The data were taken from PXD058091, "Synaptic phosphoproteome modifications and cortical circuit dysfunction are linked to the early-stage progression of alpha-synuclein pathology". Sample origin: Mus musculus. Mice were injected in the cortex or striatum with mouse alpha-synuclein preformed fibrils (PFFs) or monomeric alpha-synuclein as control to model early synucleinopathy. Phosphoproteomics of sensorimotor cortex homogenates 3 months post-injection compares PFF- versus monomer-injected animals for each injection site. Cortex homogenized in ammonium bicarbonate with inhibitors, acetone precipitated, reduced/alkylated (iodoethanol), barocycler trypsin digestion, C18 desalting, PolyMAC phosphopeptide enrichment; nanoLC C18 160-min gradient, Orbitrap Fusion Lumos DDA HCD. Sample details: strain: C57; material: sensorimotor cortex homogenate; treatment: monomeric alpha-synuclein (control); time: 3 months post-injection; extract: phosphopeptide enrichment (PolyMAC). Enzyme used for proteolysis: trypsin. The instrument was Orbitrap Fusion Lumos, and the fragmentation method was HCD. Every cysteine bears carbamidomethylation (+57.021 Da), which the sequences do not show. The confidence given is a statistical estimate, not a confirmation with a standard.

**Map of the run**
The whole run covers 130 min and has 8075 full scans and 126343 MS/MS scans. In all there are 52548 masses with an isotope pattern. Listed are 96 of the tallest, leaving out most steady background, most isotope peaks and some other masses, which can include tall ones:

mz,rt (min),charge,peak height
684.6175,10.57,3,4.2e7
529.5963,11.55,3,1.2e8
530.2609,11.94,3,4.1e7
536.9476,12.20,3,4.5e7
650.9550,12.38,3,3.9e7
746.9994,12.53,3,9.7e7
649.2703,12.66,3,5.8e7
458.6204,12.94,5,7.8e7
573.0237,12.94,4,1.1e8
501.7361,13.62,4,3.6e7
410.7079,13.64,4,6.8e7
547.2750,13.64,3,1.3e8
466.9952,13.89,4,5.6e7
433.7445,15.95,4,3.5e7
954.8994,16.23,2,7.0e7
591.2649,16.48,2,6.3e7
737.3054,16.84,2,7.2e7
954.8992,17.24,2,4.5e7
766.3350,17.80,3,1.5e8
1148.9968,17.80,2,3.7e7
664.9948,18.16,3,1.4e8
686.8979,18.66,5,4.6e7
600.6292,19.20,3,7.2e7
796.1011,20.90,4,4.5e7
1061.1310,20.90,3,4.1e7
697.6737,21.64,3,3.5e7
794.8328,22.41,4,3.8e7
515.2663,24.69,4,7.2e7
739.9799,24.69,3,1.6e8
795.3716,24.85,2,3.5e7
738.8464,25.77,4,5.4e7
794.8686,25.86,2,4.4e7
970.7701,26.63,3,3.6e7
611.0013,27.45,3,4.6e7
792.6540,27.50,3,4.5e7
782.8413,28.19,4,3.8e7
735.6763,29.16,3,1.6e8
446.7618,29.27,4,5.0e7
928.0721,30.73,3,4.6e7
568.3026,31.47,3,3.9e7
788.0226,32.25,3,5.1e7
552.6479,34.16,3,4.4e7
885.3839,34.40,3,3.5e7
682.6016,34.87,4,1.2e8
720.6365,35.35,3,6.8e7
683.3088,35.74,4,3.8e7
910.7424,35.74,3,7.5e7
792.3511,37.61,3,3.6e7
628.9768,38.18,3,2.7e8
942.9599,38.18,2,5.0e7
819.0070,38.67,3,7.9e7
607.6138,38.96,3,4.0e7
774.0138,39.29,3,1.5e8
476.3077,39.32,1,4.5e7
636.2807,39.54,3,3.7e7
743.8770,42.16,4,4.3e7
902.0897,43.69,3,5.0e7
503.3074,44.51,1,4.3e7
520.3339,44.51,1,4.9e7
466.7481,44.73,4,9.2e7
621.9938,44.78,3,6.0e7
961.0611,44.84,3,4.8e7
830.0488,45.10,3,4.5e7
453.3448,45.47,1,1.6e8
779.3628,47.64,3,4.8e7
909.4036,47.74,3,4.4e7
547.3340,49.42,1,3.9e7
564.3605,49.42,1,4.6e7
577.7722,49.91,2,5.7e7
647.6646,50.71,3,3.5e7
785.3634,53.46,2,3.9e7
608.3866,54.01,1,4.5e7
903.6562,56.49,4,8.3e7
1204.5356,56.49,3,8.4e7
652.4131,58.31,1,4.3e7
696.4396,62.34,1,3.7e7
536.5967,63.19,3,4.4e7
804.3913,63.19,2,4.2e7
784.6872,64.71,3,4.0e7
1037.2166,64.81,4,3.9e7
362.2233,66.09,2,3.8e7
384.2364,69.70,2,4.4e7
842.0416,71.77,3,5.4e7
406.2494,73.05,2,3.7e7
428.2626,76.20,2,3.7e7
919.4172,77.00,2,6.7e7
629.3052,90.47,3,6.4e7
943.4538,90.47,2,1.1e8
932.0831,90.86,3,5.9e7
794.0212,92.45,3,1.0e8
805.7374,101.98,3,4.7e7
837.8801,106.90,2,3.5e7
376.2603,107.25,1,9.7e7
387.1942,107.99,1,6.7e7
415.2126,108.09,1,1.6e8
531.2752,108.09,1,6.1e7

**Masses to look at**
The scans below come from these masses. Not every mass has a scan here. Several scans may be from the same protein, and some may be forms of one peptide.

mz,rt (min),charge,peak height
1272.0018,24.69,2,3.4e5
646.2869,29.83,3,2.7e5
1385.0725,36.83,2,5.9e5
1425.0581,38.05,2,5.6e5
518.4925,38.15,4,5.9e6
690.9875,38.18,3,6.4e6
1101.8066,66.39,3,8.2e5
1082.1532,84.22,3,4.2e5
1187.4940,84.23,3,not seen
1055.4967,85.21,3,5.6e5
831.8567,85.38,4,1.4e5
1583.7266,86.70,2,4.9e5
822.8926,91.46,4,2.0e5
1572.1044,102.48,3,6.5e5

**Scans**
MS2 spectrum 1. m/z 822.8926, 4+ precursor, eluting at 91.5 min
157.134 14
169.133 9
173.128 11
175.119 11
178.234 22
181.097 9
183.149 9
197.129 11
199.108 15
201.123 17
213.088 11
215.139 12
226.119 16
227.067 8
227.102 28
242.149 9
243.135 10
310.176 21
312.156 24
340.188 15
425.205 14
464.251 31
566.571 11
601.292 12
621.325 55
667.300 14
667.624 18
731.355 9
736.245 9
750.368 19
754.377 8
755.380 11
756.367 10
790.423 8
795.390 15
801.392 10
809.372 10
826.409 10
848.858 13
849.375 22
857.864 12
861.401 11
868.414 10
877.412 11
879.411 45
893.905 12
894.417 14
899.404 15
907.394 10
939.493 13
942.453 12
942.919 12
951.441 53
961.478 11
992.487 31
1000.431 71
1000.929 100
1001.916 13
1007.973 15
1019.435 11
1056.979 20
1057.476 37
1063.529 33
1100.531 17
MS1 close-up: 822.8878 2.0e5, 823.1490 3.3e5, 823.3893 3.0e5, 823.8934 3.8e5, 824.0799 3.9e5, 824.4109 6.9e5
Candidate: VTQREHS[Phospho]NEHVTESVADLLALEEPVDYK
Posterior probability: 45%
Runners-up: VTQREHSNEHVT[Phospho]ESVADLLALEEPVDYK (confidence 25%); VTQREHSNEHVTES[Phospho]VADLLALEEPVDYK (confidence 15%)
Positional isomers that this scan does not fully resolve.
Peaks accounted for under the best match: b17^2 M+1 (1000.929), b17^2 (1000.431), y5 (621.325), b17-H3PO4^2 (951.441), y7 (879.411), b18^2 M+1 (1057.476), y9 (1063.529), y8 (992.487), int. EP (227.102), b3-NH3 (312.156), y2 (310.176), b18^2 (1056.979), y6 (750.368), b2 (201.123), int. EP-CO (199.108), b18-H3PO4^2 (1007.973), b17^3 (667.300), y3 (425.205), b14-H2O^2 (848.858), b14^2 (857.864), int. LE-CO (215.139), b16^2 (942.919), a2 (173.128), int. PV (197.129), y7-H2O (861.401), b15^2 (907.394), int. LE (243.135), int. PV-CO (169.133)

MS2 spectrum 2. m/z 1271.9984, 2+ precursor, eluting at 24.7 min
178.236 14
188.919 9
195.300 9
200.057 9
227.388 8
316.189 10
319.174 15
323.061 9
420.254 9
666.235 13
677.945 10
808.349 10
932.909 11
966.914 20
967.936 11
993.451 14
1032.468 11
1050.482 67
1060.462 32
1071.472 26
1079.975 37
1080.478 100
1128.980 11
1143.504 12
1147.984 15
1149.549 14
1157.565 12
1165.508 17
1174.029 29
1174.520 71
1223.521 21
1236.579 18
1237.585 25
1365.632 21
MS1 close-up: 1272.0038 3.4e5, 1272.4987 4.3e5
Candidate: S[Phospho]T[Phospho]PESGESDKESVGSSSLGNEGSR
Posterior probability: 20%
Runners-up: ST[Phospho]PESGES[Phospho]DKESVGSSSLGNEGSR (confidence 20%); S[Phospho]TPESGES[Phospho]DKESVGSSSLGNEGSR (confidence 15%); ST[Phospho]PES[Phospho]GESDKESVGSSSLGNEGSR (confidence 10%)
Positional isomers that this scan does not fully resolve.
Peaks accounted for under the best match: y11 (1050.482), y13 M+1 (1237.585), y14 (1365.632), y13 (1236.579), y3 (319.174), y12 (1149.549), y10 (993.451), y19-NH3^2 (932.909), y11-H2O (1032.468)

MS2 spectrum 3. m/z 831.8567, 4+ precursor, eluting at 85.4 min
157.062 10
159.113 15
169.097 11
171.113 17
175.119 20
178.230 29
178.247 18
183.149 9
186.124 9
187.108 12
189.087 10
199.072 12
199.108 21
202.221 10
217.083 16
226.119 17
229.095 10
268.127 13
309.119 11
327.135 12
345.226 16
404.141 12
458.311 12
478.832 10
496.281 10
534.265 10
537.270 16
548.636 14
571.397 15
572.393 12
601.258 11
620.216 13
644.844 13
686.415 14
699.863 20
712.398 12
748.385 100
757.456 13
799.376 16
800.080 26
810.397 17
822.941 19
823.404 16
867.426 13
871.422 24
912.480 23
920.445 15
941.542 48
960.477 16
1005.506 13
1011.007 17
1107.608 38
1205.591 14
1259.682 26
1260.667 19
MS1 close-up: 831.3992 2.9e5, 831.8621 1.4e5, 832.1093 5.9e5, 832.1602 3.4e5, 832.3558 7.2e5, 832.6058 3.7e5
Candidate: DTSSNDINGGVEPT[Phospho]PS[Phospho]TVSTPS[Phospho]PSADLLGLR
Posterior probability: 20%
Runners-up: DTSSNDINGGVEPT[Phospho]PSTVST[Phospho]PS[Phospho]PSADLLGLR (confidence 15%); DTSSNDINGGVEPT[Phospho]PST[Phospho]VSTPS[Phospho]PSADLLGLR (confidence 10%); DTSSNDINGGVEPT[Phospho]PSTVS[Phospho]TPS[Phospho]PSADLLGLR (confidence 10%)
Positional isomers that this scan does not fully resolve.
Peaks accounted for under the best match: y9 (941.542), y11-H3PO4 (1107.608), y1 (175.119), y3 (345.226), b2 (217.083), y5 (571.397), y6 (686.415), y11 (1205.591), y7 (757.456), b6 (620.216), y4 (458.311), int. SSND (404.141), b2-H2O (199.072), a2 (189.087), int. NGG (229.095)

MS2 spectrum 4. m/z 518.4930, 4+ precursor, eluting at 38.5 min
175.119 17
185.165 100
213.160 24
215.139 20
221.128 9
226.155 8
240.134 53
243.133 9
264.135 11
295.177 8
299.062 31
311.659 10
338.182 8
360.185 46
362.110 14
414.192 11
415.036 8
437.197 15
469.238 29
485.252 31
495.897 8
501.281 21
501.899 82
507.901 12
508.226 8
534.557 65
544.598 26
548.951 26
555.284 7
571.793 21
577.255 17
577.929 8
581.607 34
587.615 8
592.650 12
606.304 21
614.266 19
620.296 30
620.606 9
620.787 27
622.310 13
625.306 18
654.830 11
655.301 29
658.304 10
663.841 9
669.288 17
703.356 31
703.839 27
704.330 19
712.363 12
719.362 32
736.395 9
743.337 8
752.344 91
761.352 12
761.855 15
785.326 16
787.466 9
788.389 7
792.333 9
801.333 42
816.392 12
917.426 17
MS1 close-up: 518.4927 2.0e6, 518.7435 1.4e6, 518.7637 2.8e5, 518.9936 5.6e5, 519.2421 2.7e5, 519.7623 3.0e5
Candidate: VLEKPPS[Phospho]PKES[Phospho]PHFYR
Posterior probability: 99%
Peaks accounted for: a2 (185.165), y12-H3PO4^2 (752.344), y12^3 (534.557), y5^2 (360.185), y12^2 (801.333), y5 (719.362), y3 (485.252), b2 (213.160), y9-H3PO4^2 (571.793), int. LE-CO (215.139), y7-H3PO4 (917.426), y13^3 (577.255), y1 (175.119), int. PPS[Phospho] (362.110), y4 (622.310), y13-H3PO4^2 (816.392), y9^3 (414.192), y4^2 (311.659), int. LE (243.133), y12-H2O^2 (792.333), y2 (338.182), int. KP (226.155), y6-H3PO4 (788.389)

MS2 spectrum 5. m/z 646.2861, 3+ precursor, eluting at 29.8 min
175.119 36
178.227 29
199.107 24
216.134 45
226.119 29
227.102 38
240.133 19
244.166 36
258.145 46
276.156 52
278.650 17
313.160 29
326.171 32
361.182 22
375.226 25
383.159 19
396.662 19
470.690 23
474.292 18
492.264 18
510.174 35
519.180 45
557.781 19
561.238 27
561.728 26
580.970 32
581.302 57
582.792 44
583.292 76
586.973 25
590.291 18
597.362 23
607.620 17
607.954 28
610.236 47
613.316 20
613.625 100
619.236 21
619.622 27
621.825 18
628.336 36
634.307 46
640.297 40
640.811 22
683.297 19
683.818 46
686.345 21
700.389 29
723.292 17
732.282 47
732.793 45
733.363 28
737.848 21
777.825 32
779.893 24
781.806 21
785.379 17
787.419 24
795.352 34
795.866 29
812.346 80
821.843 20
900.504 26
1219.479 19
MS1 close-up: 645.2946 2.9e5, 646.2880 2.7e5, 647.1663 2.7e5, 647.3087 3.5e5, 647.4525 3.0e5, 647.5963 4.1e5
Candidate: SS[Phospho]RRSS[Phospho]SELSPEVVEK
Posterior probability: 15%
Runners-up: SS[Phospho]RRSSS[Phospho]ELSPEVVEK (confidence 15%); S[Phospho]SRRSS[Phospho]SELSPEVVEK (confidence 15%); S[Phospho]SRRSSS[Phospho]ELSPEVVEK (confidence 15%)
Positional isomers that this scan does not fully resolve.
Peaks accounted for under the best match: parent-H3PO4^3 (613.625), y2 (276.156), b10-H2O^2 (610.236), b12^2 (732.282), y2-H2O (258.145), b8^2 (519.180), b8-H2O^2 (510.174), int. PEV (326.171), y6 (700.389), b3-H3PO4 (313.160), y8 (900.504), y3 (375.226), y7 (787.419), b10^2 (619.236), b12-H3PO4^2 (683.297), y4 (474.292), b6-H3PO4 (723.292), b5-H3PO4^2 (278.650)

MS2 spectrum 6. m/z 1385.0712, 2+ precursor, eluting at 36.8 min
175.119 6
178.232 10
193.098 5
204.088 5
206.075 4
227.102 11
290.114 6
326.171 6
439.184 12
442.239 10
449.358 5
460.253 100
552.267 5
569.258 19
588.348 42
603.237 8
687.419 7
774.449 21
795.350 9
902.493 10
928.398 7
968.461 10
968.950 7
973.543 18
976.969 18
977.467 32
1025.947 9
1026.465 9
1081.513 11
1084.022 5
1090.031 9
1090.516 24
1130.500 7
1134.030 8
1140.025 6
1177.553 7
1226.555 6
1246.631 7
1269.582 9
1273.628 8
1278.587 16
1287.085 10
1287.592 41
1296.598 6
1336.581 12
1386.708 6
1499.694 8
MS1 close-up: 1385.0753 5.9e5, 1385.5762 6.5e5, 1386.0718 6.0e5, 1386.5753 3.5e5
Candidate: GYSSPEPDIQDS[Phospho]S[Phospho]GSEAQSVKPSTR
Posterior probability: 15%
Runners-up: GYSSPEPDIQDS[Phospho]SGS[Phospho]EAQSVKPSTR (confidence 15%); GYSS[Phospho]PEPDIQDS[Phospho]SGSEAQSVKPSTR (confidence 10%); GYSS[Phospho]PEPDIQDSS[Phospho]GSEAQSVKPSTR (confidence 10%)
Positional isomers that this scan does not fully resolve.
Peaks accounted for under the best match: y4 (460.253), y5 (588.348), y7 (774.449), int. PDIQD (569.258), y9 (973.543), int. PEPD (439.184), int. PE (227.102), y4-H2O (442.239), y8 (902.493), y19-H3PO4^2 (1025.947), b6-H2O (603.237), b9-H2O (928.398), y12 (1246.631), y6 (687.419), y1 (175.119), int. PDI (326.171), b3-H2O (290.114), a2 (193.098), int. PEPDI (552.267)

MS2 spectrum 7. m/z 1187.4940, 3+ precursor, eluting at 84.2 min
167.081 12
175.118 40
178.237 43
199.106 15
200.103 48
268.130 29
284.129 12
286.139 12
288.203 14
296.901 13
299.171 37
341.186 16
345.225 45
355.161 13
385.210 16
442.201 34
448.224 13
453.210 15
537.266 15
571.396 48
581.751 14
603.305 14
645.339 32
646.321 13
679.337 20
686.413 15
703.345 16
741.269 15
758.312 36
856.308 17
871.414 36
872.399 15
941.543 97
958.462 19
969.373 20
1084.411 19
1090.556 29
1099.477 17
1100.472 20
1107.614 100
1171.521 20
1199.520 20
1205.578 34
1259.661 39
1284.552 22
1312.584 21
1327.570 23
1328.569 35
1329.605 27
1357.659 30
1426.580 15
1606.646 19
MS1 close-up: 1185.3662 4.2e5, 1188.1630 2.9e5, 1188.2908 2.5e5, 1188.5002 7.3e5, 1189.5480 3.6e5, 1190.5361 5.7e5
Candidate: RDT[Phospho]SSNDINGGVEPT[Phospho]PSTVST[Phospho]PS[Phospho]PSADLLGLR
Posterior probability: 20%
Runners-up: RDTS[Phospho]SNDINGGVEPT[Phospho]PS[Phospho]TVSTPS[Phospho]PSADLLGLR (confidence 15%); RDTSS[Phospho]NDINGGVEPT[Phospho]PS[Phospho]TVSTPS[Phospho]PSADLLGLR (confidence 10%); RDT[Phospho]SSNDINGGVEPT[Phospho]PSTVS[Phospho]TPS[Phospho]PSADLLGLR (confidence 10%)
Positional isomers that this scan does not fully resolve.
Peaks accounted for under the best match: y11-H3PO4 (1107.614), y9 (941.543), y5 (571.396), y3 (345.225), y1 (175.118), b7-H3PO4 (758.312), b13-H3PO4 M+1 (1328.569), b4-H3PO4 (442.201), y11 (1205.578), int. GVE-H2O (268.130), b13-H3PO4 (1327.570), b8 (969.373), b11-H3PO4 M+1 (1100.472), b11-H3PO4 (1099.477), int. PSTV (385.210), y16-NH3^2 (872.399), y6 (686.413), b6 (741.269), y2 (288.203), y11^2 (603.305), int. GVE (286.139)

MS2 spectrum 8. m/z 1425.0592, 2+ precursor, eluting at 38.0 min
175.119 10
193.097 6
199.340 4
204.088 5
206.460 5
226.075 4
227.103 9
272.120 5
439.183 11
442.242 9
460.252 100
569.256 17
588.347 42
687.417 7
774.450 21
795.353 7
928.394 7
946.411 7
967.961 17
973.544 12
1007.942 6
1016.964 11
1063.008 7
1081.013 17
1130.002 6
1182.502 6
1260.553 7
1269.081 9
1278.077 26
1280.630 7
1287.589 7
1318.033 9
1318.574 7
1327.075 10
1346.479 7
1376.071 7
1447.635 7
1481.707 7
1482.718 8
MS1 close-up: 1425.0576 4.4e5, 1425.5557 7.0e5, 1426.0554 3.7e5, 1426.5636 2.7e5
Candidate: GYSS[Phospho]PEPDIQDS[Phospho]SGS[Phospho]EAQSVKPSTR
Posterior probability: 15%
Runners-up: GYSSPEPDIQDS[Phospho]S[Phospho]GS[Phospho]EAQSVKPSTR (confidence 10%); GYSS[Phospho]PEPDIQDSS[Phospho]GS[Phospho]EAQSVKPSTR (confidence 10%); GYSS[Phospho]PEPDIQDS[Phospho]S[Phospho]GSEAQSVKPSTR (confidence 10%)
Positional isomers that this scan does not fully resolve.
Peaks accounted for under the best match: y4 (460.252), y5 (588.347), y7 (774.450), int. PDIQD (569.256), y9 (973.544), int. PEPD (439.183), y1 (175.119), int. PE (227.103), y4-H2O (442.242), parent-H3PO4^2 (1376.071), y6 (687.417), a2 (193.097)

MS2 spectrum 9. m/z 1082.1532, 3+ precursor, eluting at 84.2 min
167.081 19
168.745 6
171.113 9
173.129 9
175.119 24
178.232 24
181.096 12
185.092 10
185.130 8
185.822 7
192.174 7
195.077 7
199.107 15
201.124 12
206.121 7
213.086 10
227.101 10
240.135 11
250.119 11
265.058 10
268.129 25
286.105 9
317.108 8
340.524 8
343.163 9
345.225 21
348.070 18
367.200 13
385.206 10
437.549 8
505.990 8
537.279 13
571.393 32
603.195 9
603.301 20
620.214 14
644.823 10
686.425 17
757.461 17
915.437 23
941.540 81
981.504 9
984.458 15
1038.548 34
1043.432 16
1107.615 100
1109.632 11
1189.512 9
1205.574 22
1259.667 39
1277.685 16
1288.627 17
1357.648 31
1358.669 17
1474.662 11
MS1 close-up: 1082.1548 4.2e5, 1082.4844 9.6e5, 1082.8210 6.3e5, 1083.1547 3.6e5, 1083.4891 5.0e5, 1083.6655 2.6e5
Candidate: DTSSNDINGGVEPTPSTVST[Phospho]PS[Phospho]PSADLLGLR
Posterior probability: 65%
Runners-up: DTSSNDINGGVEPT[Phospho]PSTVSTPS[Phospho]PSADLLGLR (confidence 10%)
Positional isomers that this scan does not fully resolve.
Peaks accounted for under the best match: y11-H3PO4 (1107.615), y9 (941.540), y5 (571.393), y1 (175.119), y11 (1205.574), y3 (345.225), y11^2 (603.301), int. PS-H2O (167.081), y7 (757.461), y12-H3PO4 (1288.627), y6 (686.425), b11-NH3 (1043.432), int. PT (199.107), b6 (620.214), int. PT-H2O (181.096), int. TV (201.124), int. PSTV (385.206), y12-H3PO4^2 (644.823), int. EP (227.101), int. PS[Phospho] (265.058), int. PS (185.092), b12 (1189.512), b6-NH3 (603.195), int. TV-CO (173.129), int. LG (171.113), b3-H2O (286.105), int. NDI (343.163), int. SND (317.108)

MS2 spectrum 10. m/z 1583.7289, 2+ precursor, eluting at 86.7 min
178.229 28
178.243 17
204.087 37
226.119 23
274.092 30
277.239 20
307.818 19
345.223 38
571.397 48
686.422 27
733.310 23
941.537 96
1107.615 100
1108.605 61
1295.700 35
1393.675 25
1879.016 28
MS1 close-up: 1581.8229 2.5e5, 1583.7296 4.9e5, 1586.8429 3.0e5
Candidate: DTSSNDINGGVEPTPSTVSTPS[Phospho]PSADLLGLR isolated at M+2
Posterior probability: 55%
Peaks accounted for: y11-H3PO4 (1107.615), y9 (941.537), y5 (571.397), y3 (345.223), y13-H3PO4 (1295.700), y6 (686.422), y13 (1393.675), b7 (733.310)

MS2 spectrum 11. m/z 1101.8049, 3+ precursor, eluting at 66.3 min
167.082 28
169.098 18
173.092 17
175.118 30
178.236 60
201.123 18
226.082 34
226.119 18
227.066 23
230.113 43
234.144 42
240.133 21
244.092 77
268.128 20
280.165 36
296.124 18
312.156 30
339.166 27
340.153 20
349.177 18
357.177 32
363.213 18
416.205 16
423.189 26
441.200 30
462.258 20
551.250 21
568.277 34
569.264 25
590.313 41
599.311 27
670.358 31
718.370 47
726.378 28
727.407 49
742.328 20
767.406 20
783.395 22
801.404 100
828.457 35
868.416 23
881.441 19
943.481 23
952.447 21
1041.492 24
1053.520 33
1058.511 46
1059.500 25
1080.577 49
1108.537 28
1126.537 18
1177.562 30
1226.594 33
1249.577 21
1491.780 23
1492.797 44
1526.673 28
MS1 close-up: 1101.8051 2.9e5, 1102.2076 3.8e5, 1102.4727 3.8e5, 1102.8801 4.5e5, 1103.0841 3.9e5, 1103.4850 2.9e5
Candidate: QDITQLEES[Phospho]IRADT[Phospho]PSGDEQEPNGALDSK
Posterior probability: 55%
Runners-up: QDITQLEESIRADT[Phospho]PS[Phospho]GDEQEPNGALDSK (confidence 20%); QDITQLEES[Phospho]IRADTPS[Phospho]GDEQEPNGALDSK (confidence 15%)
Positional isomers that this scan does not fully resolve.
Peaks accounted for under the best match: y8 (801.404), b2 (244.092), y10 (1058.511), y2 (234.144), y6 (590.313), b2-H2O (226.082), b5-H2O (568.277), b3 (357.177), b4-NH3 (441.200), y15-NH3 (1526.673), b3-H2O (339.166), y10-NH3 (1041.492), b2-NH3 (227.066), y8-H2O (783.395), b3-NH3 (340.153), y4 (462.258)

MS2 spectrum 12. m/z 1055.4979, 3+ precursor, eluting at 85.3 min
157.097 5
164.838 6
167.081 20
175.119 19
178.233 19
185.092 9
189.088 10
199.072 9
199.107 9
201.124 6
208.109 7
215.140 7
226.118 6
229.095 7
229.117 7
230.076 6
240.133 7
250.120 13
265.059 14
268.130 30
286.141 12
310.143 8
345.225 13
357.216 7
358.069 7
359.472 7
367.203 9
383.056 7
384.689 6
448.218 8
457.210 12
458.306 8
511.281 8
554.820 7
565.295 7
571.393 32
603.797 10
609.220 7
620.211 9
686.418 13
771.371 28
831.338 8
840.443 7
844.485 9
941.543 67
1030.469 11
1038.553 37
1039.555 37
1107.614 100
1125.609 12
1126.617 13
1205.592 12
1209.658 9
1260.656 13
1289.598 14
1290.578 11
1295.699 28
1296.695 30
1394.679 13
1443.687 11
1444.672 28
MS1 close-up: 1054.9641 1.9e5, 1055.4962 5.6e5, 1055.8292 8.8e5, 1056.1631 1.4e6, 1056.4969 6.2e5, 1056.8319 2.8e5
Candidate: DTSSNDINGGVEPTPSTVSTPS[Phospho]PSADLLGLR
Posterior probability: 85%
Peaks accounted for: y11-H3PO4 (1107.614), y9 (941.543), y5 (571.393), y13-H3PO4 M+1 (1296.695), int. GVE-H2O (268.130), y13-H3PO4 (1295.699), y1 (175.119), y12-NH3 (1289.598), y6 (686.418), y3 (345.225), int. GVE (286.141), y11 (1205.592), a2 (189.088), b6 (620.211), b2-H2O (199.072), y8 (844.485), y4 (458.306), y17-H3PO4^2 (840.443), int. NGG (229.095)

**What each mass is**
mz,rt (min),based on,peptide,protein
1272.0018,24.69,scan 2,S[Phospho]T[Phospho]PESGESDKESVGSSSLGNEGSR (only a guess),"Otud7b, if the peptide is right"
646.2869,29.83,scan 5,SS[Phospho]RRSS[Phospho]SELSPEVVEK (only a guess),"Srrm2, if the peptide is right"
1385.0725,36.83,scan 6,GYSSPEPDIQDS[Phospho]S[Phospho]GSEAQSVKPSTR (only a guess),"Osbpl8, if the peptide is right"
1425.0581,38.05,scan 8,GYSS[Phospho]PEPDIQDS[Phospho]SGS[Phospho]EAQSVKPSTR (only a guess),"Osbpl8, if the peptide is right"
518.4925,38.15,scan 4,VLEKPPS[Phospho]PKES[Phospho]PHFYR,Jph1
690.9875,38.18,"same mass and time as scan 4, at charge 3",VLEKPPS[Phospho]PKES[Phospho]PHFYR,Jph1
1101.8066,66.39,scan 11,QDITQLEES[Phospho]IRADT[Phospho]PSGDEQEPNGALDSK (site uncertain),Srpk1
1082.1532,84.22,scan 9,DTSSNDINGGVEPTPSTVST[Phospho]PS[Phospho]PSADLLGLR (uncertain),"Ap2a1, if the peptide is right"
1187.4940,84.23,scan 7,RDT[Phospho]SSNDINGGVEPT[Phospho]PSTVST[Phospho]PS[Phospho]PSADLLGLR (only a guess),"Ap2a1, if the peptide is right"
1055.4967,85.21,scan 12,DTSSNDINGGVEPTPSTVSTPS[Phospho]PSADLLGLR,Ap2a1
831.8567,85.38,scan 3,DTSSNDINGGVEPT[Phospho]PS[Phospho]TVSTPS[Phospho]PSADLLGLR (only a guess),"Ap2a1, if the peptide is right"
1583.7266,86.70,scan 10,DTSSNDINGGVEPTPSTVSTPS[Phospho]PSADLLGLR isolated at M+2 (uncertain),"Ap2a1, if the peptide is right"
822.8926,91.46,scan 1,VTQREHS[Phospho]NEHVTESVADLLALEEPVDYK (site uncertain),Slc6a17
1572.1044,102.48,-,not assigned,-